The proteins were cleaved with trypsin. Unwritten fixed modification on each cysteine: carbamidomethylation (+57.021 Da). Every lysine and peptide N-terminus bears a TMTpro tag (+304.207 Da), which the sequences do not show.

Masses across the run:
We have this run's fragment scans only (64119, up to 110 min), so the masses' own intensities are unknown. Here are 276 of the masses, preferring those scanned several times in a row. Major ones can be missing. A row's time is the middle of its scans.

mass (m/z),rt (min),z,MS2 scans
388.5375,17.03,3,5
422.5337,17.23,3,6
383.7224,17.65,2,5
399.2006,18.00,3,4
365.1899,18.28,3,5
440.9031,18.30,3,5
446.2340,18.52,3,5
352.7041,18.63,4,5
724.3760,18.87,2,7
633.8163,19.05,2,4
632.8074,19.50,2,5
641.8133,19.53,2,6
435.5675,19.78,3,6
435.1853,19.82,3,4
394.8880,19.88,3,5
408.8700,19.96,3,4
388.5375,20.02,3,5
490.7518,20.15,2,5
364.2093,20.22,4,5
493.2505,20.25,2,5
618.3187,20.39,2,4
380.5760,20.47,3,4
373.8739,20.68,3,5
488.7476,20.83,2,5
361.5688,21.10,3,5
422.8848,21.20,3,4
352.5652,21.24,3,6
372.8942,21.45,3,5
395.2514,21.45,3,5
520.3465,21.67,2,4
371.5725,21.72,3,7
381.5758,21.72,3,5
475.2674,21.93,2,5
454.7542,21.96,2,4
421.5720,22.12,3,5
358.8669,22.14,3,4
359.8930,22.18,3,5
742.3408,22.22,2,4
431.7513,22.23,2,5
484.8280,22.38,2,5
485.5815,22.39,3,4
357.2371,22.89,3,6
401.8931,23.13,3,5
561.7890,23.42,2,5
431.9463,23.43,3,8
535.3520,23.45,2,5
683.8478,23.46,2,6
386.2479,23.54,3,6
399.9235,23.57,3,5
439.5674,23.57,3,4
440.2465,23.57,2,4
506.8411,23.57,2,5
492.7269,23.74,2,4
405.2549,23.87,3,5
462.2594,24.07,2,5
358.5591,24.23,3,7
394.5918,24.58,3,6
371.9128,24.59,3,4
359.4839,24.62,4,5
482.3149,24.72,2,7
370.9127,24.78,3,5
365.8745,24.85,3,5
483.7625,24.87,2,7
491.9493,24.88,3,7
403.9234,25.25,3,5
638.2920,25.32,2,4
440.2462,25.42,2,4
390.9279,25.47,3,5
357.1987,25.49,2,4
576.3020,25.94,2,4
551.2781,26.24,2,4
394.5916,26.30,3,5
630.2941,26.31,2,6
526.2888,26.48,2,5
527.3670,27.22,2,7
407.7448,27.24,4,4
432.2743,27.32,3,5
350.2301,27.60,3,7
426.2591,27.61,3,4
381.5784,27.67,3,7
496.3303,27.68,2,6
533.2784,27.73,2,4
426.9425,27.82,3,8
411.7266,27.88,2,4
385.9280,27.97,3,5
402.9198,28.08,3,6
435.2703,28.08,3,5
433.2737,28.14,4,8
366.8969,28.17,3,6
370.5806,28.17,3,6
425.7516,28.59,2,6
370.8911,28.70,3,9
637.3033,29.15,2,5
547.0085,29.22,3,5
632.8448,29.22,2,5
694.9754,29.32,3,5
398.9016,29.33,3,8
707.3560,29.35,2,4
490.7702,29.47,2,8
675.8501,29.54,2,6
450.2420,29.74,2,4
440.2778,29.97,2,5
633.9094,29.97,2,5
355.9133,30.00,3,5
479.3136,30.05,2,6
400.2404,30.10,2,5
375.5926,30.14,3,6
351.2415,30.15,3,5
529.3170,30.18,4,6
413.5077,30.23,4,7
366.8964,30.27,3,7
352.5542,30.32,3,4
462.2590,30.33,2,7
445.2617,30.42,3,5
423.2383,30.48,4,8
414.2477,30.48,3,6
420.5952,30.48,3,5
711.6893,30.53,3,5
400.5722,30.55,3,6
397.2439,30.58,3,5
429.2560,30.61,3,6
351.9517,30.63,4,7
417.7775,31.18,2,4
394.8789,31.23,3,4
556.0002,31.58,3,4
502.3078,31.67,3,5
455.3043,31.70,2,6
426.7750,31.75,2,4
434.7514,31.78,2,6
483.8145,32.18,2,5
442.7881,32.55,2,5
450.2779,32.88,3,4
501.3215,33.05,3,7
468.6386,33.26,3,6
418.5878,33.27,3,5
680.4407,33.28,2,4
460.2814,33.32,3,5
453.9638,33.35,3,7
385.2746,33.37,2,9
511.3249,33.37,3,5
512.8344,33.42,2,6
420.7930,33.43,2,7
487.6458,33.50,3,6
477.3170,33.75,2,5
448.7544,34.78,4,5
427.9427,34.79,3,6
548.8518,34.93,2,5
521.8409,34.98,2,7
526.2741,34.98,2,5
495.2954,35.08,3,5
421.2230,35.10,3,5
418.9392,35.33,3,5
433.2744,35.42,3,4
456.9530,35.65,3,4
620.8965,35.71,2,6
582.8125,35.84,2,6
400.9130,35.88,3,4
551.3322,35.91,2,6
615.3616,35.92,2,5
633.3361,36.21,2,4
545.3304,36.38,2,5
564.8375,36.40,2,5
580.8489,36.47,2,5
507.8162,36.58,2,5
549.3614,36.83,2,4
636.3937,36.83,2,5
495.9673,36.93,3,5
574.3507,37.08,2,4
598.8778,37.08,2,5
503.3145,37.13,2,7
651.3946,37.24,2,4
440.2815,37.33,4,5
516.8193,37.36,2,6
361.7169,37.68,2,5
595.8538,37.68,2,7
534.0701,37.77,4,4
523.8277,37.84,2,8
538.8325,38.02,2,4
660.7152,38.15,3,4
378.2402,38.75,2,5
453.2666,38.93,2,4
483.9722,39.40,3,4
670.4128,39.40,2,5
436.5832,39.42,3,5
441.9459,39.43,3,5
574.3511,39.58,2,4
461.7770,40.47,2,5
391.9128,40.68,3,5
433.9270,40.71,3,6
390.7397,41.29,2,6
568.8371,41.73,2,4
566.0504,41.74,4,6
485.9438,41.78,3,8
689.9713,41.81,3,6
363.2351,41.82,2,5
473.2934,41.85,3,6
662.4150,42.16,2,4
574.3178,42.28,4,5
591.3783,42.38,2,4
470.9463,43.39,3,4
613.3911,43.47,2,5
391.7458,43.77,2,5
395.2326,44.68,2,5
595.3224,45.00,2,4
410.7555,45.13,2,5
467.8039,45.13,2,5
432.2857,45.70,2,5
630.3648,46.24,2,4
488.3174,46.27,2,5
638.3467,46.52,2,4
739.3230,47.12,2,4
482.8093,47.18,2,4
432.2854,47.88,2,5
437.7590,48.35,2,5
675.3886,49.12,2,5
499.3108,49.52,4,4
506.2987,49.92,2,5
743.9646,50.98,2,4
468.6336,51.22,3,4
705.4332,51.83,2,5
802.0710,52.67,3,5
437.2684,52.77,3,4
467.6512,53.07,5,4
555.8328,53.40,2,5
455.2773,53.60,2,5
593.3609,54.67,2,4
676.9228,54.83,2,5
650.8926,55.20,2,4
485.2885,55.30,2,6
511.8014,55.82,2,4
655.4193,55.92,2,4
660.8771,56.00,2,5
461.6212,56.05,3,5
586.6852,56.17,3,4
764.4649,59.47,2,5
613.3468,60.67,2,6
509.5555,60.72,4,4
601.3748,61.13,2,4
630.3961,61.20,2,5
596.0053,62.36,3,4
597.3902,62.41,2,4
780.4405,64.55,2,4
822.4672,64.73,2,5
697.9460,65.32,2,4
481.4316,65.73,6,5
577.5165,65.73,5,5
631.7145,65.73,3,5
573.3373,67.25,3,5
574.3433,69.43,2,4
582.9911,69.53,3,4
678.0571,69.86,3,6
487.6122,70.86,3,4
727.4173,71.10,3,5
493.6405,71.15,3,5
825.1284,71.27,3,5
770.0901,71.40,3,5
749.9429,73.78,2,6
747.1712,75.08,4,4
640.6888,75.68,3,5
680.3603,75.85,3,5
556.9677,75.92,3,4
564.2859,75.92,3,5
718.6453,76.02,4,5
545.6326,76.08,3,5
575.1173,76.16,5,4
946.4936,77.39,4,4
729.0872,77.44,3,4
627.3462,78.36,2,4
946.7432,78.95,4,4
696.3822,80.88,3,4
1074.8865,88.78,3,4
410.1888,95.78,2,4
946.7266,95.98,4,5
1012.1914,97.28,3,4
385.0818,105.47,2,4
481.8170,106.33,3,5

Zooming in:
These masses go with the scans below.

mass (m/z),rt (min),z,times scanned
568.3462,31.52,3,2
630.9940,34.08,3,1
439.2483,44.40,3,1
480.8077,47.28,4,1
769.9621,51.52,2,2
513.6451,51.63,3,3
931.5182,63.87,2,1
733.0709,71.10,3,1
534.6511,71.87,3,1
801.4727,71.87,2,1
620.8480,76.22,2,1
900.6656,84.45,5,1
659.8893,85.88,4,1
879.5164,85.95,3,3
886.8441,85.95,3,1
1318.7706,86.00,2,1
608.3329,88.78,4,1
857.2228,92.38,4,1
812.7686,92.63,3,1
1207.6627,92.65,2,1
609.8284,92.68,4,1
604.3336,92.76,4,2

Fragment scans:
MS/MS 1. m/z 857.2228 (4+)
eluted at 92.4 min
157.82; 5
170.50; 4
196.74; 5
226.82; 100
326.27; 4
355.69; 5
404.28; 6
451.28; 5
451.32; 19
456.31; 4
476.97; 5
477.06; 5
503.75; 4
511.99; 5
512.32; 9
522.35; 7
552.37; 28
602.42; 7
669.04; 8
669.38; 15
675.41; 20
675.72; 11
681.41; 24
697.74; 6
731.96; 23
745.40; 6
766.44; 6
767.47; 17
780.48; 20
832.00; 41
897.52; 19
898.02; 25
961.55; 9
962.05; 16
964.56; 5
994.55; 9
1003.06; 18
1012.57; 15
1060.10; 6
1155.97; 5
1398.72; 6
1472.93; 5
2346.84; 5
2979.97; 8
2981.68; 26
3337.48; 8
Ranking:
1) VVVAKEDIAEMQTIYDTMVETK, 99%
Ions assigned:
157.82; 5 = ?
170.50; 4 = ?
196.74; 5 = ?
226.82; 100 = ?
326.27; 4 = ?
355.69; 5 = ?
404.28; 6 = b1+
451.28; 5 = ?
451.32; 19 = y1+
456.31; 4 = ?
476.97; 5 = ?
477.06; 5 = ?
503.75; 4 = ?
511.99; 5 = ?
512.32; 9 = ?
522.35; 7 = ?
552.37; 28 = y2+
602.42; 7 = b3+
669.04; 8 = ?
669.38; 15 = ?
675.41; 20 = b7++
675.72; 11 = ?
681.41; 24 = y3+
697.74; 6 = ?
731.96; 23 = b8++
745.40; 6 = ?
766.44; 6 = ?
767.47; 17 = b9++
780.48; 20 = y4+
832.00; 41 = b10++
897.52; 19 = b11++
898.02; 25 = b11++ isotope
961.55; 9 = b12++
962.05; 16 = b12++ isotope
964.56; 5 = ?
994.55; 9 = y6-H2O+
1003.06; 18 = b13-H2O++
1012.57; 15 = y6+
1060.10; 6 = b14-NH3++
1155.97; 5 = ?
1398.72; 6 = ?
1472.93; 5 = ?
2346.84; 5 = ?
2979.97; 8 = ?
2981.68; 26 = ?
3337.48; 8 = ?

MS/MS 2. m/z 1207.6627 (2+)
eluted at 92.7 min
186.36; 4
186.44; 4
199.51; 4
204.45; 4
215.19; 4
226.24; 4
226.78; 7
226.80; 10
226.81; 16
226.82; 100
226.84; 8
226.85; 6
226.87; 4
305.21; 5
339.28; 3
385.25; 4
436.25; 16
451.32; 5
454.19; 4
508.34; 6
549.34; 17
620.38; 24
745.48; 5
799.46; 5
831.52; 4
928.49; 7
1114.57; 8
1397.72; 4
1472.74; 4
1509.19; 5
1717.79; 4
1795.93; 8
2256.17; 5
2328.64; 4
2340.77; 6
Ranking:
1) MIAPILDEIADEYQGK, 99%
Ions assigned:
186.36; 4 = ?
186.44; 4 = ?
199.51; 4 = ?
204.45; 4 = ?
215.19; 4 = ?
226.24; 4 = ?
226.78; 7 = ?
226.80; 10 = ?
226.81; 16 = ?
226.82; 100 = ?
226.84; 8 = ?
226.85; 6 = ?
226.87; 4 = ?
305.21; 5 = intact tag
339.28; 3 = ?
385.25; 4 = ?
436.25; 16 = b1+
451.32; 5 = y1+
454.19; 4 = ?
508.34; 6 = y2+
549.34; 17 = b2+
620.38; 24 = b3+
745.48; 5 = ?
799.46; 5 = y4+
831.52; 4 = ?
928.49; 7 = y5+
1114.57; 8 = y7+
1397.72; 4 = ?
1472.74; 4 = ?
1509.19; 5 = ?
1717.79; 4 = ?
1795.93; 8 = ?
2256.17; 5 = ?
2328.64; 4 = ?
2340.77; 6 = ?

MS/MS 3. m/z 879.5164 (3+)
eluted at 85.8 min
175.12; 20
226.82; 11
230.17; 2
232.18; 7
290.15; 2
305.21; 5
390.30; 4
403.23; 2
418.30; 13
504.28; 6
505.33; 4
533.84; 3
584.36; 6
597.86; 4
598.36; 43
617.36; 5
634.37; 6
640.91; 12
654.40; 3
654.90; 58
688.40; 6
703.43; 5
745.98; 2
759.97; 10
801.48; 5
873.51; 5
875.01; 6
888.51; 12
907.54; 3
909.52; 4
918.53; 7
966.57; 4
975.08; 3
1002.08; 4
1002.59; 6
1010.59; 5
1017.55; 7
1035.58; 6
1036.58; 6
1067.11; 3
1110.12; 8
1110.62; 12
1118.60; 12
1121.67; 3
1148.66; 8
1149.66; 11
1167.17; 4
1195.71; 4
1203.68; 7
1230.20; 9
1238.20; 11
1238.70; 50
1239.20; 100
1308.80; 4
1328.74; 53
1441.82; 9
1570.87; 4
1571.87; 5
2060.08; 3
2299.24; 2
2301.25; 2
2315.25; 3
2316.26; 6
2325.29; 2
Ranking:
1) LSEKELPLTESLALTIDR, 99%
Ions assigned:
175.12; 20 = y1+
226.82; 11 = ?
230.17; 2 = ?
232.18; 7 = ?
290.15; 2 = y2+
305.21; 5 = intact tag
390.30; 4 = a1+
403.23; 2 = y3+
418.30; 13 = b1+
504.28; 6 = y4+
505.33; 4 = b2+
533.84; 3 = b4++
584.36; 6 = ?
597.86; 4 = ?
598.36; 43 = b5++
617.36; 5 = y5+
634.37; 6 = b3+
640.91; 12 = ?
654.40; 3 = ?
654.90; 58 = b6++
688.40; 6 = y6+
703.43; 5 = b7++
745.98; 2 = ?
759.97; 10 = b8++
801.48; 5 = y7+
873.51; 5 = precursor-H2O+++
875.01; 6 = b10++
888.51; 12 = y8+
907.54; 3 = ?
909.52; 4 = b11-H2O++
918.53; 7 = b11++
966.57; 4 = b12-NH3++
975.08; 3 = b12++
1002.08; 4 = y15++
1002.59; 6 = y15++ isotope
1010.59; 5 = b13++
1017.55; 7 = y9+
1035.58; 6 = ?
1036.58; 6 = ?
1067.11; 3 = ?
1110.12; 8 = y17++
1110.62; 12 = y17++ isotope
1118.60; 12 = y10+
1121.67; 3 = ?
1148.66; 8 = ?
1149.66; 11 = ?
1167.17; 4 = ?
1195.71; 4 = b5+
1203.68; 7 = ?
1230.20; 9 = ?
1238.20; 11 = ?
1238.70; 50 = ?
1239.20; 100 = ?
1308.80; 4 = b6+
1328.74; 53 = y12+
1441.82; 9 = y13+
1570.87; 4 = y14+
1571.87; 5 = y14+ isotope
2060.08; 3 = ?
2299.24; 2 = ?
2301.25; 2 = ?
2315.25; 3 = ?
2316.26; 6 = ?
2325.29; 2 = ?

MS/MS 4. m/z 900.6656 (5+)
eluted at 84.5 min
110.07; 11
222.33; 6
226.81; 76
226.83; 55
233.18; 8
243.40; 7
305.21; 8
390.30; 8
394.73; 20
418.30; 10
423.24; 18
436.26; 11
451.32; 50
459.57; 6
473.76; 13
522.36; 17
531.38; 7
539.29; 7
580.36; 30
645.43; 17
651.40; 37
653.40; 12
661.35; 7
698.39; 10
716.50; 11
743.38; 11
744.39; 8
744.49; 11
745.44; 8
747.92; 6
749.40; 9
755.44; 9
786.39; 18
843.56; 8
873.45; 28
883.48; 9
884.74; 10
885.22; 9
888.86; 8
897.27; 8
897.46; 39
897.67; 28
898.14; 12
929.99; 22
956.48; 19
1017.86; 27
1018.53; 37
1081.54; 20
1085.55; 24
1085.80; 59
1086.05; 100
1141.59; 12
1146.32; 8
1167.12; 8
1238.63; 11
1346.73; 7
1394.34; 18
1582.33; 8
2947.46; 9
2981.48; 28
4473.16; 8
Ranking:
1) MHQFDKVEMVQIVRPEDSMAALEEMTGHAEK, 90%
Ions assigned:
110.07; 11 = immonium H
222.33; 6 = ?
226.81; 76 = ?
226.83; 55 = ?
233.18; 8 = ?
243.40; 7 = ?
305.21; 8 = intact tag
390.30; 8 = ?
394.73; 20 = y4++
418.30; 10 = ?
423.24; 18 = y5++
436.26; 11 = b1+
451.32; 50 = y1+
459.57; 6 = ?
473.76; 13 = y6++
522.36; 17 = ?
531.38; 7 = ?
539.29; 7 = y7++
580.36; 30 = y2+
645.43; 17 = ?
651.40; 37 = y3+
653.40; 12 = ?
661.35; 7 = b11+++
698.39; 10 = b6++
716.50; 11 = ?
743.38; 11 = ?
744.39; 8 = ?
744.49; 11 = ?
745.44; 8 = ?
747.92; 6 = b7++
749.40; 9 = ?
755.44; 9 = ?
786.39; 18 = ?
843.56; 8 = ?
873.45; 28 = ?
883.48; 9 = ?
884.74; 10 = ?
885.22; 9 = ?
888.86; 8 = ?
897.27; 8 = precursor-NH3^5
897.46; 39 = precursor-NH3^5 isotope
897.67; 28 = precursor-NH3^5 2nd isotope
898.14; 12 = ?
929.99; 22 = ?
956.48; 19 = ?
1017.86; 27 = b21+++
1018.53; 37 = ?
1081.54; 20 = ?
1085.55; 24 = ?
1085.80; 59 = ?
1086.05; 100 = ?
1141.59; 12 = b24+++
1146.32; 8 = ?
1167.12; 8 = ?
1238.63; 11 = ?
1346.73; 7 = ?
1394.34; 18 = ?
1582.33; 8 = ?
2947.46; 9 = ?
2981.48; 28 = ?
4473.16; 8 = ?

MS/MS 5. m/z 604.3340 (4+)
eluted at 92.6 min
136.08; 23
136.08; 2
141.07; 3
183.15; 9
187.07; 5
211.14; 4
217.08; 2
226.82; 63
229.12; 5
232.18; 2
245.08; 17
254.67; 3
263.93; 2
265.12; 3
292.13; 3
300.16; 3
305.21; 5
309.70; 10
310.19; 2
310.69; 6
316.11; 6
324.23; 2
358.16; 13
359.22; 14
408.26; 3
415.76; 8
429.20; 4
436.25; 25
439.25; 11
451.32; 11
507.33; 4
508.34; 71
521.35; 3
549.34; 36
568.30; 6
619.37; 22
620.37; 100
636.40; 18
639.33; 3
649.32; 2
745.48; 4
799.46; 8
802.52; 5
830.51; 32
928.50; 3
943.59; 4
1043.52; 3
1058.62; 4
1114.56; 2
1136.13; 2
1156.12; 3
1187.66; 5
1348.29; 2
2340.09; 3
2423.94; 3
The same neutral mass as scan 2, at another charge and at about the same time. Shared peaks include that scan's b1+, b2+, b3+, y1+, y2+, y4+, y5+ and y7+.
Ranking:
1) MIAPILDEIADEYQGK, 99%
Ions assigned:
136.08; 23 = immonium Y
136.08; 2 = ?
141.07; 3 = ?
183.15; 9 = int. PI-CO
187.07; 5 = int. AD
211.14; 4 = int. PI
217.08; 2 = int. DE-CO
226.82; 63 = ?
229.12; 5 = int. LD
232.18; 2 = ?
245.08; 17 = int. DE
254.67; 3 = y2++
263.93; 2 = ?
265.12; 3 = ?
292.13; 3 = int. YQ
300.16; 3 = int. IAD
305.21; 5 = intact tag
309.70; 10 = ?
310.19; 2 = y3-NH3++
310.69; 6 = ?
316.11; 6 = int. ADE
324.23; 2 = int. PIL
358.16; 13 = int. LDE
359.22; 14 = ?
408.26; 3 = a1+
415.76; 8 = ?
429.20; 4 = int. DEIA
436.25; 25 = b1+
439.25; 11 = int. PILD
451.32; 11 = y1+
507.33; 4 = ?
508.34; 71 = y2+
521.35; 3 = a2+
549.34; 36 = b2+
568.30; 6 = int. PILDE
619.37; 22 = y3-NH3+
620.37; 100 = b3+
636.40; 18 = y3+
639.33; 3 = ?
649.32; 2 = ?
745.48; 4 = ?
799.46; 8 = y4+
802.52; 5 = a5+
830.51; 32 = b5+
928.50; 3 = y5+
943.59; 4 = b6+
1043.52; 3 = ?
1058.62; 4 = b7+
1114.56; 2 = y7+
1136.13; 2 = ?
1156.12; 3 = ?
1187.66; 5 = b8+
1348.29; 2 = ?
2340.09; 3 = ?
2423.94; 3 = ?

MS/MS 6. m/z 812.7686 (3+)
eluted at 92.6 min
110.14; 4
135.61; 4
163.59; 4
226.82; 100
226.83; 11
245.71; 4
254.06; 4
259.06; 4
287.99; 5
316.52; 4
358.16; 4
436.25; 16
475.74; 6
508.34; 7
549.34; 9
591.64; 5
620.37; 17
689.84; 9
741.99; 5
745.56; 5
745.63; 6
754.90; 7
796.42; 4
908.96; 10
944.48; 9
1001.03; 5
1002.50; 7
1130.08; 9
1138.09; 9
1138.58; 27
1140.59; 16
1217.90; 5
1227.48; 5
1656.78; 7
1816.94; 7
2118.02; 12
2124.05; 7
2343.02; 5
Ranking:
1) MIAPILDEIADEYQGK and a sodium ion in place of a proton (+21.982 Da), position not fixed by the fragments, 40%
Ions assigned:
110.14; 4 = ?
135.61; 4 = ?
163.59; 4 = ?
226.82; 100 = ?
226.83; 11 = ?
245.71; 4 = ?
254.06; 4 = ?
259.06; 4 = ?
287.99; 5 = ?
316.52; 4 = ?
358.16; 4 = ?
436.25; 16 = b1+
475.74; 6 = y5++
508.34; 7 = y2+
549.34; 9 = b2+
591.64; 5 = ?
620.37; 17 = b3+
689.84; 9 = y9++
741.99; 5 = ?
745.56; 5 = ?
745.63; 6 = ?
754.90; 7 = ?
796.42; 4 = ?
908.96; 10 = y13++
944.48; 9 = y14++
1001.03; 5 = y15++
1002.50; 7 = ?
1130.08; 9 = ?
1138.09; 9 = ?
1138.58; 27 = ?
1140.59; 16 = ?
1217.90; 5 = ?
1227.48; 5 = ?
1656.78; 7 = ?
1816.94; 7 = y13+
2118.02; 12 = ?
2124.05; 7 = ?
2343.02; 5 = ?

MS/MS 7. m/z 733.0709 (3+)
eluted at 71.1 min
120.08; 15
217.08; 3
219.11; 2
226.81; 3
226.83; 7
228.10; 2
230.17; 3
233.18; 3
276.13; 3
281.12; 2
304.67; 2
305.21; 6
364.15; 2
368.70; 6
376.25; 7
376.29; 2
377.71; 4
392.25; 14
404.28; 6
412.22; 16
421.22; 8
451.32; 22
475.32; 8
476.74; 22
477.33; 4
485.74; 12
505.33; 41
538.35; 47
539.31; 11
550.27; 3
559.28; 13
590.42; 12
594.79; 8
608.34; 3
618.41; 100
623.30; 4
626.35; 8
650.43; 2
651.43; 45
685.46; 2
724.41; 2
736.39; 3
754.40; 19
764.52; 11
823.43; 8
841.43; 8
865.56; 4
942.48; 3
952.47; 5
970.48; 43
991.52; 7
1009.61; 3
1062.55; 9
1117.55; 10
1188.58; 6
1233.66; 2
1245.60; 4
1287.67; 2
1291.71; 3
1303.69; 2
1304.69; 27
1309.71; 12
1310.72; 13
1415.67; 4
Ranking:
1) AYSQSEFAGSTILSK, 99%
Ions assigned:
120.08; 15 = immonium F
217.08; 3 = int. SE
219.11; 2 = int. FA
226.81; 3 = ?
226.83; 7 = ?
228.10; 2 = ?
230.17; 3 = ?
233.18; 3 = ?
276.13; 3 = int. FAG
281.12; 2 = ?
304.67; 2 = ?
305.21; 6 = intact tag
364.15; 2 = int. SEF
368.70; 6 = ?
376.25; 7 = b1+
376.29; 2 = ?
377.71; 4 = ?
392.25; 14 = ?
404.28; 6 = ?
412.22; 16 = ?
421.22; 8 = ?
451.32; 22 = y1+
475.32; 8 = ?
476.74; 22 = ?
477.33; 4 = ?
485.74; 12 = ?
505.33; 41 = ?
538.35; 47 = y2+
539.31; 11 = b2+
550.27; 3 = ?
559.28; 13 = ?
590.42; 12 = ?
594.79; 8 = ?
608.34; 3 = b3-H2O+
618.41; 100 = ?
623.30; 4 = ?
626.35; 8 = b3+
650.43; 2 = ?
651.43; 45 = y3+
685.46; 2 = ?
724.41; 2 = ?
736.39; 3 = b4-H2O+
754.40; 19 = b4+
764.52; 11 = y4+
823.43; 8 = b5-H2O+
841.43; 8 = b5+
865.56; 4 = y5+
942.48; 3 = a6+
952.47; 5 = b6-H2O+
970.48; 43 = b6+
991.52; 7 = ?
1009.61; 3 = y7+
1062.55; 9 = ?
1117.55; 10 = b7+
1188.58; 6 = b8+
1233.66; 2 = ?
1245.60; 4 = b9+
1287.67; 2 = ?
1291.71; 3 = ?
1303.69; 2 = ?
1304.69; 27 = ?
1309.71; 12 = ?
1310.72; 13 = ?
1415.67; 4 = b11-H2O+

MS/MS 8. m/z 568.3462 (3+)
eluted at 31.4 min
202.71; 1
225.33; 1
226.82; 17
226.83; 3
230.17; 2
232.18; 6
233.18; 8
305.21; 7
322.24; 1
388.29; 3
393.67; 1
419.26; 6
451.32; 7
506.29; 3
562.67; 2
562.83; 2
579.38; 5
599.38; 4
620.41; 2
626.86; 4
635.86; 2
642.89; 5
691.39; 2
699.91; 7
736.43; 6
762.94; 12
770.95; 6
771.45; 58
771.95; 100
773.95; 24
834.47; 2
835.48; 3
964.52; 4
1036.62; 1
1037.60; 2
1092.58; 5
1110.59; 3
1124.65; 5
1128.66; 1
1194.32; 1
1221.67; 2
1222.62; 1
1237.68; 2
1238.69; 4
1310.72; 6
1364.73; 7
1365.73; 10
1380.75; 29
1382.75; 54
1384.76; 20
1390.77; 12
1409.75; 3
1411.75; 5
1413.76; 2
Ranking:
1) NSGKEQK, 90%
Ions assigned:
202.71; 1 = ?
225.33; 1 = ?
226.82; 17 = ?
226.83; 3 = ?
230.17; 2 = ?
232.18; 6 = ?
233.18; 8 = ?
305.21; 7 = intact tag
322.24; 1 = ?
388.29; 3 = ?
393.67; 1 = ?
419.26; 6 = b1+
451.32; 7 = y1+
506.29; 3 = b2+
562.67; 2 = precursor-NH3+++
562.83; 2 = b5++
579.38; 5 = y2+
599.38; 4 = y5++
620.41; 2 = ?
626.86; 4 = b6++
635.86; 2 = ?
642.89; 5 = y6++
691.39; 2 = y3-NH3+
699.91; 7 = ?
736.43; 6 = ?
762.94; 12 = ?
770.95; 6 = ?
771.45; 58 = ?
771.95; 100 = ?
773.95; 24 = ?
834.47; 2 = ?
835.48; 3 = ?
964.52; 4 = ?
1036.62; 1 = ?
1037.60; 2 = ?
1092.58; 5 = ?
1110.59; 3 = ?
1124.65; 5 = b5+
1128.66; 1 = ?
1194.32; 1 = ?
1221.67; 2 = ?
1222.62; 1 = ?
1237.68; 2 = ?
1238.69; 4 = ?
1310.72; 6 = ?
1364.73; 7 = ?
1365.73; 10 = ?
1380.75; 29 = ?
1382.75; 54 = ?
1384.76; 20 = ?
1390.77; 12 = ?
1409.75; 3 = ?
1411.75; 5 = ?
1413.76; 2 = ?

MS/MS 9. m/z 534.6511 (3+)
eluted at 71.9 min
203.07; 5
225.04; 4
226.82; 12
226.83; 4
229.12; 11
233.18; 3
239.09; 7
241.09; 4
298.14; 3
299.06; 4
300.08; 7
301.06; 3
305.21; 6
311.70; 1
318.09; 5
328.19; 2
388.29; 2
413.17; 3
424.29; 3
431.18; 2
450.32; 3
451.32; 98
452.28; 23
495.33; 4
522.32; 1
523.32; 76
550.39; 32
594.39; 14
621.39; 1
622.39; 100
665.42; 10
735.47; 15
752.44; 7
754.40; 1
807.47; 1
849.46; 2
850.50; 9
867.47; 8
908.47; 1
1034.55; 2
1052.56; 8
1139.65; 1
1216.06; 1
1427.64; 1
Ranking:
1) FAVIDSDVK, 99%
Ions assigned:
203.07; 5 = int. DS
225.04; 4 = ?
226.82; 12 = ?
226.83; 4 = ?
229.12; 11 = int. ID
233.18; 3 = ?
239.09; 7 = ?
241.09; 4 = ?
298.14; 3 = ?
299.06; 4 = ?
300.08; 7 = int. DSD-H2O
301.06; 3 = ?
305.21; 6 = intact tag
311.70; 1 = ?
318.09; 5 = int. DSD
328.19; 2 = int. VID
388.29; 2 = ?
413.17; 3 = ?
424.29; 3 = a1+
431.18; 2 = int. IDSD
450.32; 3 = ?
451.32; 98 = y1+
452.28; 23 = b1+
495.33; 4 = a2+
522.32; 1 = ?
523.32; 76 = b2+
550.39; 32 = y2+
594.39; 14 = a3+
621.39; 1 = ?
622.39; 100 = b3+
665.42; 10 = y3+
735.47; 15 = b4+
752.44; 7 = y4+
754.40; 1 = ?
807.47; 1 = ?
849.46; 2 = y5-H2O+
850.50; 9 = b5+
867.47; 8 = y5+
908.47; 1 = ?
1034.55; 2 = b7-H2O+
1052.56; 8 = b7+
1139.65; 1 = ?
1216.06; 1 = ?
1427.64; 1 = ?

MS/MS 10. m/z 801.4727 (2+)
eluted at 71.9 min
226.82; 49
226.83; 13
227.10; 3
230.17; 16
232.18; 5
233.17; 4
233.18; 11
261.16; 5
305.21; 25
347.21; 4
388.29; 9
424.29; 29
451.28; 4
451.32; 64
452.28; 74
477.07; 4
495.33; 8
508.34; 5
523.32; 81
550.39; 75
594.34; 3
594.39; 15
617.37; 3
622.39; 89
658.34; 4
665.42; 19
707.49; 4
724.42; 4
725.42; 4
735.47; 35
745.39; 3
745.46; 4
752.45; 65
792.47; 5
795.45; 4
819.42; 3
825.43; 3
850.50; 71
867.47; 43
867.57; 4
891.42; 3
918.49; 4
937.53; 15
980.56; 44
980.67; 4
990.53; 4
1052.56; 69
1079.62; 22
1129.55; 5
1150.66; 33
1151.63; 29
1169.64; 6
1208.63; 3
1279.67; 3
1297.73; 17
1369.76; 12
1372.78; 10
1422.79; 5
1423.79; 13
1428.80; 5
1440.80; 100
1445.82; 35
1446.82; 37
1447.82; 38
The same neutral mass as scan 9, in a different charge state and at about the same time. Recurring here: scan 9's b4+, b5+, b7+, y1+, y2+, y3+, y4+ and y5+.
Ranking:
1) FAVIDSDVK, 99%
Ions assigned:
226.82; 49 = ?
226.83; 13 = ?
227.10; 3 = ?
230.17; 16 = ?
232.18; 5 = ?
233.17; 4 = ?
233.18; 11 = ?
261.16; 5 = ?
305.21; 25 = intact tag
347.21; 4 = ?
388.29; 9 = ?
424.29; 29 = a1+
451.28; 4 = ?
451.32; 64 = y1+
452.28; 74 = b1+
477.07; 4 = ?
495.33; 8 = a2+
508.34; 5 = ?
523.32; 81 = b2+
550.39; 75 = y2+
594.34; 3 = ?
594.39; 15 = a3+
617.37; 3 = ?
622.39; 89 = b3+
658.34; 4 = ?
665.42; 19 = y3+
707.49; 4 = ?
724.42; 4 = ?
725.42; 4 = ?
735.47; 35 = b4+
745.39; 3 = ?
745.46; 4 = ?
752.45; 65 = y4+
792.47; 5 = precursor-H2O++
795.45; 4 = ?
819.42; 3 = ?
825.43; 3 = ?
850.50; 71 = b5+
867.47; 43 = y5+
867.57; 4 = ?
891.42; 3 = ?
918.49; 4 = ?
937.53; 15 = b6+
980.56; 44 = y6+
980.67; 4 = ?
990.53; 4 = ?
1052.56; 69 = b7+
1079.62; 22 = y7+
1129.55; 5 = ?
1150.66; 33 = y8+
1151.63; 29 = b8+
1169.64; 6 = ?
1208.63; 3 = ?
1279.67; 3 = ?
1297.73; 17 = ?
1369.76; 12 = ?
1372.78; 10 = ?
1422.79; 5 = ?
1423.79; 13 = ?
1428.80; 5 = ?
1440.80; 100 = ?
1445.82; 35 = ?
1446.82; 37 = ?
1447.82; 38 = ?

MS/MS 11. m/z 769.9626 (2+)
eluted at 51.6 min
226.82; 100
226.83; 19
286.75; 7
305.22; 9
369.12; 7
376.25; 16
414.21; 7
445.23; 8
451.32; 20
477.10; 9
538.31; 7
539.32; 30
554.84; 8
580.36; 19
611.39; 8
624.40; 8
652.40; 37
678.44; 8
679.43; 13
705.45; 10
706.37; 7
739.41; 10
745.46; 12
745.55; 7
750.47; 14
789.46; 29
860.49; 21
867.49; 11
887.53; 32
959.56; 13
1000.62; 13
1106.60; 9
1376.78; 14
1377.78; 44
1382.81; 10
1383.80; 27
Ranking:
1) AYIHAVEK, 99%
Ions assigned:
226.82; 100 = ?
226.83; 19 = ?
286.75; 7 = ?
305.22; 9 = intact tag
369.12; 7 = ?
376.25; 16 = b1+
414.21; 7 = int. YIH
445.23; 8 = ?
451.32; 20 = y1+
477.10; 9 = ?
538.31; 7 = ?
539.32; 30 = b2+
554.84; 8 = ?
580.36; 19 = y2+
611.39; 8 = ?
624.40; 8 = a3+
652.40; 37 = b3+
678.44; 8 = ?
679.43; 13 = y3+
705.45; 10 = ?
706.37; 7 = ?
739.41; 10 = ?
745.46; 12 = ?
745.55; 7 = ?
750.47; 14 = y4+
789.46; 29 = b4+
860.49; 21 = b5+
867.49; 11 = ?
887.53; 32 = y5+
959.56; 13 = b6+
1000.62; 13 = y6+
1106.60; 9 = ?
1376.78; 14 = ?
1377.78; 44 = ?
1382.81; 10 = ?
1383.80; 27 = ?

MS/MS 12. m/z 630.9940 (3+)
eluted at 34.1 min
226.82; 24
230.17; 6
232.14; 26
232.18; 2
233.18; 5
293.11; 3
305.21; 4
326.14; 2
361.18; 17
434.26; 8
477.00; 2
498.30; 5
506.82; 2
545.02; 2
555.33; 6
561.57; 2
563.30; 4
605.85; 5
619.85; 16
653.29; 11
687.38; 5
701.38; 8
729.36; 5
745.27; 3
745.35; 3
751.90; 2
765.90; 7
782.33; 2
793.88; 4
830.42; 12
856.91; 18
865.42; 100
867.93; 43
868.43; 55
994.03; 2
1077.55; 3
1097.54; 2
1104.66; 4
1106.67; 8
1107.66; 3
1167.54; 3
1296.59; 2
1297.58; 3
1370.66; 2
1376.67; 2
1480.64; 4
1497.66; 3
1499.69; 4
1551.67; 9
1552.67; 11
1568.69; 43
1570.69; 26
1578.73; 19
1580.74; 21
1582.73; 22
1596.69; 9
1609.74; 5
Ranking:
1) EEKNEYEEGR, 99%
Ions assigned:
226.82; 24 = ?
230.17; 6 = ?
232.14; 26 = y2+
232.18; 2 = ?
233.18; 5 = ?
293.11; 3 = ?
305.21; 4 = intact tag
326.14; 2 = ?
361.18; 17 = y3+
434.26; 8 = b1+
477.00; 2 = ?
498.30; 5 = b3++
506.82; 2 = ?
545.02; 2 = ?
555.33; 6 = b4++
561.57; 2 = ?
563.30; 4 = b2+
605.85; 5 = ?
619.85; 16 = b5++
653.29; 11 = y5+
687.38; 5 = ?
701.38; 8 = b6++
729.36; 5 = y9++
745.27; 3 = ?
745.35; 3 = ?
751.90; 2 = ?
765.90; 7 = b7++
782.33; 2 = y6+
793.88; 4 = ?
830.42; 12 = b8++
856.91; 18 = ?
865.42; 100 = ?
867.93; 43 = ?
868.43; 55 = ?
994.03; 2 = ?
1077.55; 3 = ?
1097.54; 2 = ?
1104.66; 4 = ?
1106.67; 8 = ?
1107.66; 3 = ?
1167.54; 3 = ?
1296.59; 2 = ?
1297.58; 3 = ?
1370.66; 2 = ?
1376.67; 2 = ?
1480.64; 4 = ?
1497.66; 3 = ?
1499.69; 4 = ?
1551.67; 9 = ?
1552.67; 11 = ?
1568.69; 43 = ?
1570.69; 26 = ?
1578.73; 19 = ?
1580.74; 21 = ?
1582.73; 22 = ?
1596.69; 9 = ?
1609.74; 5 = ?

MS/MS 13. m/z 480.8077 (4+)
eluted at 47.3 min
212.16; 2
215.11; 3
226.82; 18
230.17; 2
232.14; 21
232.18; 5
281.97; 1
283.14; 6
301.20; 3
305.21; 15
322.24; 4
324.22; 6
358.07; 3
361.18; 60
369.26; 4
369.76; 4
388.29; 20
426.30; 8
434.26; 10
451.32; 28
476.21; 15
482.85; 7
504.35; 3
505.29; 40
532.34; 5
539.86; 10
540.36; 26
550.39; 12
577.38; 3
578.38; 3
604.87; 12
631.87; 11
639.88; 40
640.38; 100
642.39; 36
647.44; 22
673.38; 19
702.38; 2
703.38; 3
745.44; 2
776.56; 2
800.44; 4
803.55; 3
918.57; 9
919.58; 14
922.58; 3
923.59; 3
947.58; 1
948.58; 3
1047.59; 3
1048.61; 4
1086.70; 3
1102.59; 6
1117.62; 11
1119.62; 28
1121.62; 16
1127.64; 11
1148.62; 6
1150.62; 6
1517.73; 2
Ranking:
1) EAPAPAKPVK, 99%
Ions assigned:
212.16; 2 = ?
215.11; 3 = ?
226.82; 18 = ?
230.17; 2 = ?
232.14; 21 = ?
232.18; 5 = ?
281.97; 1 = ?
283.14; 6 = ?
301.20; 3 = ?
305.21; 15 = intact tag
322.24; 4 = ?
324.22; 6 = y3++
358.07; 3 = ?
361.18; 60 = ?
369.26; 4 = ?
369.76; 4 = ?
388.29; 20 = ?
426.30; 8 = ?
434.26; 10 = b1+
451.32; 28 = y1+
476.21; 15 = ?
482.85; 7 = ?
504.35; 3 = ?
505.29; 40 = b2+
532.34; 5 = ?
539.86; 10 = ?
540.36; 26 = ?
550.39; 12 = y2+
577.38; 3 = ?
578.38; 3 = ?
604.87; 12 = ?
631.87; 11 = ?
639.88; 40 = ?
640.38; 100 = ?
642.39; 36 = ?
647.44; 22 = y3+
673.38; 19 = b4+
702.38; 2 = ?
703.38; 3 = ?
745.44; 2 = ?
776.56; 2 = ?
800.44; 4 = ?
803.55; 3 = ?
918.57; 9 = ?
919.58; 14 = ?
922.58; 3 = ?
923.59; 3 = ?
947.58; 1 = ?
948.58; 3 = ?
1047.59; 3 = ?
1048.61; 4 = ?
1086.70; 3 = ?
1102.59; 6 = ?
1117.62; 11 = ?
1119.62; 28 = ?
1121.62; 16 = ?
1127.64; 11 = ?
1148.62; 6 = ?
1150.62; 6 = ?
1517.73; 2 = ?

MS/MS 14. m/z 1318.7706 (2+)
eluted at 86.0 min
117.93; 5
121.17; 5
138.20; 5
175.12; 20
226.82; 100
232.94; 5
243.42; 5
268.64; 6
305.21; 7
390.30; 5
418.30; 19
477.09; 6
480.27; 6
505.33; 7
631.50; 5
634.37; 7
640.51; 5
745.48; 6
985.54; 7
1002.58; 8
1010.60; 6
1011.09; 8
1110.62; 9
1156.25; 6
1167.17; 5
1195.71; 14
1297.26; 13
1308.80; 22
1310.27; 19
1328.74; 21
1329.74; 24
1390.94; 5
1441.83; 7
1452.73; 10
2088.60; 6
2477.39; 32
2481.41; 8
Same neutral mass as scan 3, in a different charge state and at about the same time. The peaks in common include scan 3's b2+, b3+, b5+, b6+, b13++, y1+, y12+ and y13+.
Ranking:
1) LSEKELPLTESLALTIDR, 90%
Ions assigned:
117.93; 5 = ?
121.17; 5 = ?
138.20; 5 = ?
175.12; 20 = y1+
226.82; 100 = ?
232.94; 5 = ?
243.42; 5 = ?
268.64; 6 = ?
305.21; 7 = intact tag
390.30; 5 = a1+
418.30; 19 = b1+
477.09; 6 = ?
480.27; 6 = ?
505.33; 7 = b2+
631.50; 5 = ?
634.37; 7 = b3+
640.51; 5 = ?
745.48; 6 = ?
985.54; 7 = ?
1002.58; 8 = ?
1010.60; 6 = b13++
1011.09; 8 = b13++ isotope
1110.62; 9 = ?
1156.25; 6 = ?
1167.17; 5 = ?
1195.71; 14 = b5+
1297.26; 13 = ?
1308.80; 22 = b6+
1310.27; 19 = precursor-NH3++
1328.74; 21 = y12+
1329.74; 24 = y12+ isotope
1390.94; 5 = ?
1441.83; 7 = y13+
1452.73; 10 = ?
2088.60; 6 = ?
2477.39; 32 = ?
2481.41; 8 = ?

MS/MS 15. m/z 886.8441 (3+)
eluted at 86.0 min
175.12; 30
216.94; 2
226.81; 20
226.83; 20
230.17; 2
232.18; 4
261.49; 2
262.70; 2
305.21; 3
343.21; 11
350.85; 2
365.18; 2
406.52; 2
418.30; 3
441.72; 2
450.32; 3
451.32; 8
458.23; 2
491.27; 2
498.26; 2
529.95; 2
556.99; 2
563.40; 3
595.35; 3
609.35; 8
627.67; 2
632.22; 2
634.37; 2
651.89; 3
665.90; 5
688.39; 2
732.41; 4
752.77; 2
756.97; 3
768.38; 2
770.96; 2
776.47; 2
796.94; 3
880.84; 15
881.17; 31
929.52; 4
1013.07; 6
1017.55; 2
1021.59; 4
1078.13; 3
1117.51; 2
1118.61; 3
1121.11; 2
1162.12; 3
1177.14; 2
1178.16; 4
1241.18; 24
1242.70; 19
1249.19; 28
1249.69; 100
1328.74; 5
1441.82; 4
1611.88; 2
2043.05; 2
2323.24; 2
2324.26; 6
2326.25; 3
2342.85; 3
Relative to scan 3, this peptide measures about 21.98 Da heavier. Shared peaks include scan 3's b1+, b3+, y1+, y6+, y9+, y10+, y12+ and y13+. Shifted by that mass, divided by the ion's charge: scan 3's b5++ to 609.35, b6++ to 665.90, b8++ to 770.96, b11++ to 929.52, b13++ to 1021.59.
Ranking:
1) LSEKELPLTESLALTIDR plus a sodium ion in place of a proton (+21.982 Da), site not determined, 90%
Ions assigned:
175.12; 30 = y1+
216.94; 2 = ?
226.81; 20 = ?
226.83; 20 = ?
230.17; 2 = ?
232.18; 4 = ?
261.49; 2 = ?
262.70; 2 = ?
305.21; 3 = intact tag
343.21; 11 = ?
350.85; 2 = ?
365.18; 2 = ?
406.52; 2 = ?
418.30; 3 = b1+
441.72; 2 = ?
450.32; 3 = ?
451.32; 8 = ?
458.23; 2 = ?
491.27; 2 = ?
498.26; 2 = ?
529.95; 2 = ?
556.99; 2 = ?
563.40; 3 = ?
595.35; 3 = ?
609.35; 8 = b5++
627.67; 2 = ?
632.22; 2 = ?
634.37; 2 = b3+
651.89; 3 = ?
665.90; 5 = b6++
688.39; 2 = y6+
732.41; 4 = ?
752.77; 2 = ?
756.97; 3 = ?
768.38; 2 = ?
770.96; 2 = b8++
776.47; 2 = ?
796.94; 3 = ?
880.84; 15 = precursor-H2O+++
881.17; 31 = precursor-NH3+++
929.52; 4 = b11++
1013.07; 6 = y15++
1017.55; 2 = y9+
1021.59; 4 = b13++
1078.13; 3 = b14++
1117.51; 2 = ?
1118.61; 3 = y10+
1121.11; 2 = y17++
1162.12; 3 = ?
1177.14; 2 = ?
1178.16; 4 = ?
1241.18; 24 = ?
1242.70; 19 = b17++
1249.19; 28 = ?
1249.69; 100 = ?
1328.74; 5 = y12+
1441.82; 4 = y13+
1611.88; 2 = ?
2043.05; 2 = ?
2323.24; 2 = ?
2324.26; 6 = ?
2326.25; 3 = ?
2342.85; 3 = ?

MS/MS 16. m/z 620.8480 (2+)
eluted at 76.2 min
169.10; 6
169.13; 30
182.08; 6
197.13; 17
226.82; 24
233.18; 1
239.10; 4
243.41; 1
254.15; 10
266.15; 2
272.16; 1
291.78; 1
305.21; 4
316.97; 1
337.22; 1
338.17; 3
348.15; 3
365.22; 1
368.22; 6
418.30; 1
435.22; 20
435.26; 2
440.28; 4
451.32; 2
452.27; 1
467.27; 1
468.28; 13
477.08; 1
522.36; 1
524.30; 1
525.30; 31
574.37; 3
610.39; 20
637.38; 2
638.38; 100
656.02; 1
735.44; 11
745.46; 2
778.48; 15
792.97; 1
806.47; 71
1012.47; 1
Ranking:
1) YGLPAPVGY, 99%
Ions assigned:
169.10; 6 = int. PA
169.13; 30 = int. PV-CO
182.08; 6 = y1+
197.13; 17 = int. PV
226.82; 24 = ?
233.18; 1 = ?
239.10; 4 = y2+
243.41; 1 = ?
254.15; 10 = int. PVG
266.15; 2 = int. PAP
272.16; 1 = ?
291.78; 1 = ?
305.21; 4 = intact tag
316.97; 1 = ?
337.22; 1 = ?
338.17; 3 = y3+
348.15; 3 = ?
365.22; 1 = int. PAPV
368.22; 6 = ?
418.30; 1 = ?
435.22; 20 = y4+
435.26; 2 = ?
440.28; 4 = a1+
451.32; 2 = ?
452.27; 1 = ?
467.27; 1 = ?
468.28; 13 = b1+
477.08; 1 = ?
522.36; 1 = ?
524.30; 1 = ?
525.30; 31 = b2+
574.37; 3 = ?
610.39; 20 = a3+
637.38; 2 = ?
638.38; 100 = b3+
656.02; 1 = ?
735.44; 11 = b4+
745.46; 2 = ?
778.48; 15 = a5+
792.97; 1 = ?
806.47; 71 = b5+
1012.47; 1 = ?

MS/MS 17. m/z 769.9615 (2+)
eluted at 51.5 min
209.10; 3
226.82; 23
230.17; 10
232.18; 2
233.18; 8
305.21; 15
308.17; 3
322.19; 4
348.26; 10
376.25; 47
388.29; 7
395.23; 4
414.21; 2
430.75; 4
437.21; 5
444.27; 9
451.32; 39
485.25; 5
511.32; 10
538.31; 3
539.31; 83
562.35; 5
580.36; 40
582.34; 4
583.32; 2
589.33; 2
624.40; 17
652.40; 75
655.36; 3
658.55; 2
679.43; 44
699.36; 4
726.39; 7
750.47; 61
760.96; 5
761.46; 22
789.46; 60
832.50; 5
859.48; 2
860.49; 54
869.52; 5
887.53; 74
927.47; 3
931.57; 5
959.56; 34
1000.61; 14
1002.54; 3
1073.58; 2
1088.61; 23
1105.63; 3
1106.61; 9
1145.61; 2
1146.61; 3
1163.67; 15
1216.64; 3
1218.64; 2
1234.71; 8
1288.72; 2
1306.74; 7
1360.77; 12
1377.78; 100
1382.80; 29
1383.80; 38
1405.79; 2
The same precursor as scan 11 and at about the same time. Shared peaks include that scan's b5+, b6+, y1+, y2+, y3+, y4+, y5+ and y6+.
Ranking:
1) AYIHAVEK, 99%
Ions assigned:
209.10; 3 = int. HA
226.82; 23 = ?
230.17; 10 = ?
232.18; 2 = ?
233.18; 8 = ?
305.21; 15 = intact tag
308.17; 3 = int. HAV
322.19; 4 = int. IHA
348.26; 10 = a1+
376.25; 47 = b1+
388.29; 7 = ?
395.23; 4 = b4++
414.21; 2 = int. YIH
430.75; 4 = b5++
437.21; 5 = int. HAVE
444.27; 9 = y5++
451.32; 39 = y1+
485.25; 5 = int. YIHA
511.32; 10 = a2+
538.31; 3 = ?
539.31; 83 = b2+
562.35; 5 = y2-H2O+
580.36; 40 = y2+
582.34; 4 = y7++
583.32; 2 = ?
589.33; 2 = ?
624.40; 17 = a3+
652.40; 75 = b3+
655.36; 3 = ?
658.55; 2 = ?
679.43; 44 = y3+
699.36; 4 = ?
726.39; 7 = ?
750.47; 61 = y4+
760.96; 5 = precursor-H2O++
761.46; 22 = a4+
789.46; 60 = b4+
832.50; 5 = a5+
859.48; 2 = ?
860.49; 54 = b5+
869.52; 5 = y5-H2O+
887.53; 74 = y5+
927.47; 3 = ?
931.57; 5 = a6+
959.56; 34 = b6+
1000.61; 14 = y6+
1002.54; 3 = ?
1073.58; 2 = ?
1088.61; 23 = b7+
1105.63; 3 = ?
1106.61; 9 = ?
1145.61; 2 = ?
1146.61; 3 = ?
1163.67; 15 = y7+
1216.64; 3 = ?
1218.64; 2 = ?
1234.71; 8 = ?
1288.72; 2 = ?
1306.74; 7 = ?
1360.77; 12 = ?
1377.78; 100 = ?
1382.80; 29 = ?
1383.80; 38 = ?
1405.79; 2 = ?

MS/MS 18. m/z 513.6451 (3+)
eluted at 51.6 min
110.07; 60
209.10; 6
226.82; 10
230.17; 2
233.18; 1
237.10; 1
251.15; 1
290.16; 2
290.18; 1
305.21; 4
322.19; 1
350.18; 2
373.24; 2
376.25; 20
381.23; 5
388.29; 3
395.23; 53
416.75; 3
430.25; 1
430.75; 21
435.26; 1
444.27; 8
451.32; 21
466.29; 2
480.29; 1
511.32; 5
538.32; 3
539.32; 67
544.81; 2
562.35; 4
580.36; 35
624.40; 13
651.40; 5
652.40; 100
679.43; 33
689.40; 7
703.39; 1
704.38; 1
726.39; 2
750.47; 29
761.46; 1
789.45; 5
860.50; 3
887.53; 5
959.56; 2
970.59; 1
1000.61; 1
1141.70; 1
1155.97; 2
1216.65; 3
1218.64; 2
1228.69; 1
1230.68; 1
The same neutral mass as scan 11, at another charge and at about the same time. The peaks in common include scan 11's b5+, b6+, y1+, y2+, y3+, y4+, y5+ and y6+.
Ranking:
1) AYIHAVEK, 99%
Ions assigned:
110.07; 60 = immonium H
209.10; 6 = int. HA
226.82; 10 = ?
230.17; 2 = ?
233.18; 1 = ?
237.10; 1 = ?
251.15; 1 = int. IH
290.16; 2 = ?
290.18; 1 = ?
305.21; 4 = intact tag
322.19; 1 = int. IHA
350.18; 2 = ?
373.24; 2 = ?
376.25; 20 = b1+
381.23; 5 = ?
388.29; 3 = ?
395.23; 53 = b4++
416.75; 3 = ?
430.25; 1 = ?
430.75; 21 = b5++
435.26; 1 = y5-H2O++
444.27; 8 = y5++
451.32; 21 = y1+
466.29; 2 = ?
480.29; 1 = b6++
511.32; 5 = a2+
538.32; 3 = ?
539.32; 67 = b2+
544.81; 2 = b7++
562.35; 4 = y2-H2O+
580.36; 35 = y2+
624.40; 13 = a3+
651.40; 5 = ?
652.40; 100 = b3+
679.43; 33 = y3+
689.40; 7 = ?
703.39; 1 = ?
704.38; 1 = ?
726.39; 2 = ?
750.47; 29 = y4+
761.46; 1 = a4+
789.45; 5 = b4+
860.50; 3 = b5+
887.53; 5 = y5+
959.56; 2 = b6+
970.59; 1 = ?
1000.61; 1 = y6+
1141.70; 1 = ?
1155.97; 2 = ?
1216.65; 3 = ?
1218.64; 2 = ?
1228.69; 1 = ?
1230.68; 1 = ?

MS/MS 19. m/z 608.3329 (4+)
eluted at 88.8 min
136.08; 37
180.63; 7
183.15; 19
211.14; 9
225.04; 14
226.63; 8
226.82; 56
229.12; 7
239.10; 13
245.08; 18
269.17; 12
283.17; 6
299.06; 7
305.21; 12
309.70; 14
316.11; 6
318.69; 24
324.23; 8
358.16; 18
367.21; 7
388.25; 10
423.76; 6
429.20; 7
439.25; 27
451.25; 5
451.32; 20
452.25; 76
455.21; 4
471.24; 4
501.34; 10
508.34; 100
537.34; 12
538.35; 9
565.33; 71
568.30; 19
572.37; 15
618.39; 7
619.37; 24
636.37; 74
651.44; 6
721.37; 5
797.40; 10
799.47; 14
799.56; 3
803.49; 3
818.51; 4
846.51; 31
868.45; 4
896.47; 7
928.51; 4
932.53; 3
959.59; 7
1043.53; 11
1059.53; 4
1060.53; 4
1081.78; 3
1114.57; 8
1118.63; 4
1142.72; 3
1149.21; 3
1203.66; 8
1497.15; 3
Compared with scan 2, the neutral mass is about 15.99 Da heavier. Recurring here: that scan's y1+, y2+, y4+, y5+ and y7+. Shifted by that mass: scan 2's b1+ to 452.25, b2+ to 565.33, b3+ to 636.37.
Ranking:
1) M(+15.99)IAPILDEIADEYQGK, 99%
Ions assigned:
136.08; 37 = immonium Y
180.63; 7 = ?
183.15; 19 = int. PI-CO
211.14; 9 = int. PI
225.04; 14 = ?
226.63; 8 = ?
226.82; 56 = ?
229.12; 7 = int. LD
239.10; 13 = ?
245.08; 18 = int. DE
269.17; 12 = ?
283.17; 6 = ?
299.06; 7 = ?
305.21; 12 = intact tag
309.70; 14 = ?
316.11; 6 = int. ADE
318.69; 24 = ?
324.23; 8 = int. PIL
358.16; 18 = int. LDE
367.21; 7 = ?
388.25; 10 = ?
423.76; 6 = ?
429.20; 7 = int. DEIA
439.25; 27 = int. PILD
451.25; 5 = ?
451.32; 20 = y1+
452.25; 76 = b1+
455.21; 4 = ?
471.24; 4 = int. ILDE
501.34; 10 = b2-CH4SO+
508.34; 100 = y2+
537.34; 12 = a2+
538.35; 9 = ?
565.33; 71 = b2+
568.30; 19 = int. PILDE
572.37; 15 = b3-CH4SO+
618.39; 7 = y3-H2O+
619.37; 24 = y3-NH3+
636.37; 74 = b3+
651.44; 6 = ?
721.37; 5 = ?
797.40; 10 = ?
799.47; 14 = y4+
799.56; 3 = ?
803.49; 3 = ?
818.51; 4 = a5+
846.51; 31 = b5+
868.45; 4 = ?
896.47; 7 = ?
928.51; 4 = y5+
932.53; 3 = ?
959.59; 7 = b6+
1043.53; 11 = y6+
1059.53; 4 = ?
1060.53; 4 = ?
1081.78; 3 = ?
1114.57; 8 = y7+
1118.63; 4 = ?
1142.72; 3 = ?
1149.21; 3 = ?
1203.66; 8 = b8+
1497.15; 3 = ?

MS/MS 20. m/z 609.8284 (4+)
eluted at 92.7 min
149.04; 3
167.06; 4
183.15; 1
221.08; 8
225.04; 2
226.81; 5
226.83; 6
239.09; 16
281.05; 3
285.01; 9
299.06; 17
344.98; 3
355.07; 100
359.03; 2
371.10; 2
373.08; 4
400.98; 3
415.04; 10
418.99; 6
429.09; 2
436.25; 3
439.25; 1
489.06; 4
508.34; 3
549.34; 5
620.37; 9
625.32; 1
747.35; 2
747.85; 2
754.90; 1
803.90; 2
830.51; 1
Ranking:
1) MIAPILDEIADEYQGK with a sodium ion in place of a proton (+21.982 Da); the site is not settled, 40%
Ions assigned:
149.04; 3 = ?
167.06; 4 = ?
183.15; 1 = ?
221.08; 8 = ?
225.04; 2 = ?
226.81; 5 = ?
226.83; 6 = ?
239.09; 16 = ?
281.05; 3 = ?
285.01; 9 = ?
299.06; 17 = ?
344.98; 3 = ?
355.07; 100 = ?
359.03; 2 = ?
371.10; 2 = ?
373.08; 4 = ?
400.98; 3 = ?
415.04; 10 = ?
418.99; 6 = ?
429.09; 2 = ?
436.25; 3 = b1+
439.25; 1 = ?
489.06; 4 = ?
508.34; 3 = y2+
549.34; 5 = b2+
620.37; 9 = b3+
625.32; 1 = y8++
747.35; 2 = y10++
747.85; 2 = y10++ isotope
754.90; 1 = ?
803.90; 2 = y11++
830.51; 1 = b5+

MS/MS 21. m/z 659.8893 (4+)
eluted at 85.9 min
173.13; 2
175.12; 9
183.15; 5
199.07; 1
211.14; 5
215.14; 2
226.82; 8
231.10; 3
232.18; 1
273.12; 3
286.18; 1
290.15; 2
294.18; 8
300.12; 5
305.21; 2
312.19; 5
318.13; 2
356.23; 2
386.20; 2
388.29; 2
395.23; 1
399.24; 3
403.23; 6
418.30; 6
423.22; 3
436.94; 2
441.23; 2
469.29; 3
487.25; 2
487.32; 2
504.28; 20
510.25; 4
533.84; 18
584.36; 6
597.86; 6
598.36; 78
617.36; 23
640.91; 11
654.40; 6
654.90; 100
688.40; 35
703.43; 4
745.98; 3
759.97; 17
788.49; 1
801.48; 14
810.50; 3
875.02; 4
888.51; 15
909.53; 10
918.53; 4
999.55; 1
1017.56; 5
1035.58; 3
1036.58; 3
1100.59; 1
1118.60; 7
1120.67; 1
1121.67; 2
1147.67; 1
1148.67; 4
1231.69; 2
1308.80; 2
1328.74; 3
The same neutral mass as scan 3, in a different charge state and at about the same time. The peaks in common include scan 3's y4+, y5+, y6+, y7+, y8+, y9+, y10+ and y12+.
Ranking:
1) LSEKELPLTESLALTIDR, 99%
Ions assigned:
173.13; 2 = ?
175.12; 9 = y1+
183.15; 5 = int. LP-CO
199.07; 1 = ?
211.14; 5 = int. LP
215.14; 2 = int. LT
226.82; 8 = ?
231.10; 3 = int. TE
232.18; 1 = ?
273.12; 3 = y2-NH3+
286.18; 1 = int. ALT
290.15; 2 = y2+
294.18; 8 = int. PLT-H2O
300.12; 5 = int. TES-H2O
305.21; 2 = intact tag
312.19; 5 = int. PLT
318.13; 2 = int. TES
356.23; 2 = ?
386.20; 2 = y3-NH3+
388.29; 2 = ?
395.23; 1 = ?
399.24; 3 = ?
403.23; 6 = y3+
418.30; 6 = b1+
423.22; 3 = ?
436.94; 2 = ?
441.23; 2 = int. PLTE
469.29; 3 = ?
487.25; 2 = y4-NH3+
487.32; 2 = b2-H2O+
504.28; 20 = y4+
510.25; 4 = ?
533.84; 18 = b4++
584.36; 6 = ?
597.86; 6 = ?
598.36; 78 = b5++
617.36; 23 = y5+
640.91; 11 = ?
654.40; 6 = ?
654.90; 100 = b6++
688.40; 35 = y6+
703.43; 4 = b7++
745.98; 3 = ?
759.97; 17 = b8++
788.49; 1 = ?
801.48; 14 = y7+
810.50; 3 = b9++
875.02; 4 = b10++
888.51; 15 = y8+
909.53; 10 = b11-H2O++
918.53; 4 = b11++
999.55; 1 = y9-H2O+
1017.56; 5 = y9+
1035.58; 3 = ?
1036.58; 3 = ?
1100.59; 1 = y10-H2O+
1118.60; 7 = y10+
1120.67; 1 = ?
1121.67; 2 = ?
1147.67; 1 = ?
1148.67; 4 = ?
1231.69; 2 = y11+
1308.80; 2 = b6+
1328.74; 3 = y12+

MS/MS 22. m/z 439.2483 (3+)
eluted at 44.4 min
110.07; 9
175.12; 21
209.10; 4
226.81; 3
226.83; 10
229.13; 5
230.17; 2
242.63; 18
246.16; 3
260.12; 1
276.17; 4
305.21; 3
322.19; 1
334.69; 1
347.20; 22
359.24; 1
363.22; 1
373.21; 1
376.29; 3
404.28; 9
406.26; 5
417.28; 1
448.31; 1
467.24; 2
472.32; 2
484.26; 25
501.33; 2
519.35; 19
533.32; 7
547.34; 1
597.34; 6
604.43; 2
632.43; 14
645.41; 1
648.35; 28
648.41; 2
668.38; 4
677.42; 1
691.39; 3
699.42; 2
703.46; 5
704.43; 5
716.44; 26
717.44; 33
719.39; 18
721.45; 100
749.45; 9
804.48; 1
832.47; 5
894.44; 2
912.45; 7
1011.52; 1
Ranking:
1) VEDALHATR, 99%
Ions assigned:
110.07; 9 = immonium H
175.12; 21 = y1+
209.10; 4 = int. HA
226.81; 3 = ?
226.83; 10 = ?
229.13; 5 = ?
230.17; 2 = ?
242.63; 18 = y4++
246.16; 3 = ?
260.12; 1 = ?
276.17; 4 = y2+
305.21; 3 = intact tag
322.19; 1 = int. ALH
334.69; 1 = y6++
347.20; 22 = y3+
359.24; 1 = ?
363.22; 1 = ?
373.21; 1 = ?
376.29; 3 = a1+
404.28; 9 = b1+
406.26; 5 = ?
417.28; 1 = ?
448.31; 1 = ?
467.24; 2 = y4-NH3+
472.32; 2 = ?
484.26; 25 = y4+
501.33; 2 = ?
519.35; 19 = ?
533.32; 7 = b2+
547.34; 1 = ?
597.34; 6 = y5+
604.43; 2 = ?
632.43; 14 = ?
645.41; 1 = ?
648.35; 28 = b3+
648.41; 2 = ?
668.38; 4 = y6+
677.42; 1 = ?
691.39; 3 = a4+
699.42; 2 = ?
703.46; 5 = ?
704.43; 5 = ?
716.44; 26 = ?
717.44; 33 = ?
719.39; 18 = b4+
721.45; 100 = ?
749.45; 9 = ?
804.48; 1 = a5+
832.47; 5 = b5+
894.44; 2 = y8-H2O+
912.45; 7 = y8+
1011.52; 1 = ?

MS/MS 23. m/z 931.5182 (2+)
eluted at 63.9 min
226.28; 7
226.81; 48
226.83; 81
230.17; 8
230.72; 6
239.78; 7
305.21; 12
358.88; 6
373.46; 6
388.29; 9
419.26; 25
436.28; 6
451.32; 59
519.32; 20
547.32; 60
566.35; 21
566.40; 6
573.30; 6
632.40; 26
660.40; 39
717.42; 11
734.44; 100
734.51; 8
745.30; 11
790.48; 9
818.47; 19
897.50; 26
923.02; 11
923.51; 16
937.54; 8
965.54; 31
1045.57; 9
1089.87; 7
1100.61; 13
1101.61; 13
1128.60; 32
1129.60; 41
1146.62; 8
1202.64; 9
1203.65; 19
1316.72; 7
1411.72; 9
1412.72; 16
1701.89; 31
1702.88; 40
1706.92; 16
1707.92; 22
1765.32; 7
Ranking:
1) NQIGTFYPADK, 99%
Ions assigned:
226.28; 7 = ?
226.81; 48 = ?
226.83; 81 = ?
230.17; 8 = ?
230.72; 6 = ?
239.78; 7 = ?
305.21; 12 = intact tag
358.88; 6 = ?
373.46; 6 = ?
388.29; 9 = ?
419.26; 25 = b1+
436.28; 6 = ?
451.32; 59 = y1+
519.32; 20 = a2+
547.32; 60 = b2+
566.35; 21 = y2+
566.40; 6 = ?
573.30; 6 = ?
632.40; 26 = a3+
660.40; 39 = b3+
717.42; 11 = b4+
734.44; 100 = y4+
734.51; 8 = ?
745.30; 11 = ?
790.48; 9 = a5+
818.47; 19 = b5+
897.50; 26 = y5+
923.02; 11 = ?
923.51; 16 = ?
937.54; 8 = a6+
965.54; 31 = b6+
1045.57; 9 = ?
1089.87; 7 = ?
1100.61; 13 = a7+
1101.61; 13 = a7+ isotope
1128.60; 32 = b7+
1129.60; 41 = b7+ isotope
1146.62; 8 = ?
1202.64; 9 = y8+
1203.65; 19 = ?
1316.72; 7 = ?
1411.72; 9 = b10+
1412.72; 16 = ?
1701.89; 31 = ?
1702.88; 40 = ?
1706.92; 16 = ?
1707.92; 22 = ?
1765.32; 7 = ?

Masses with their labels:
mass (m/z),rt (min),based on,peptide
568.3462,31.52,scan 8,NSGKEQK
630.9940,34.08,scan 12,EEKNEYEEGR
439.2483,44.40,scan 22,VEDALHATR
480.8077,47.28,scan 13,EAPAPAKPVK
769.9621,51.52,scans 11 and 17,AYIHAVEK
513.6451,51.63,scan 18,AYIHAVEK
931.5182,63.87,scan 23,NQIGTFYPADK
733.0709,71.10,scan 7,AYSQSEFAGSTILSK
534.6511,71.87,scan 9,FAVIDSDVK
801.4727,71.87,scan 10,FAVIDSDVK
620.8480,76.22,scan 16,YGLPAPVGY
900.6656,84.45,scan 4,MHQFDKVEMVQIVRPEDSMAALEEMTGHAEK
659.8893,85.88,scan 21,LSEKELPLTESLALTIDR
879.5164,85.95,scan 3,LSEKELPLTESLALTIDR
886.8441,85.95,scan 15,LSEKELPLTESLALTIDR with a sodium ion in place of a proton (+21.982 Da); the site is not settled
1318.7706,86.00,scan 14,LSEKELPLTESLALTIDR
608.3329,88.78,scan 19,M(+15.99)IAPILDEIADEYQGK
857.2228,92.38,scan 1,VVVAKEDIAEMQTIYDTMVETK
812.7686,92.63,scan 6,"MIAPILDEIADEYQGK and a sodium ion in place of a proton (+21.982 Da), position not fixed by the fragments (only a guess)"
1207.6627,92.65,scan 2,MIAPILDEIADEYQGK
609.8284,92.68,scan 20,MIAPILDEIADEYQGK with a sodium ion in place of a proton (+21.982 Da) (unlocalised) (only a guess)
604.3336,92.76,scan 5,MIAPILDEIADEYQGK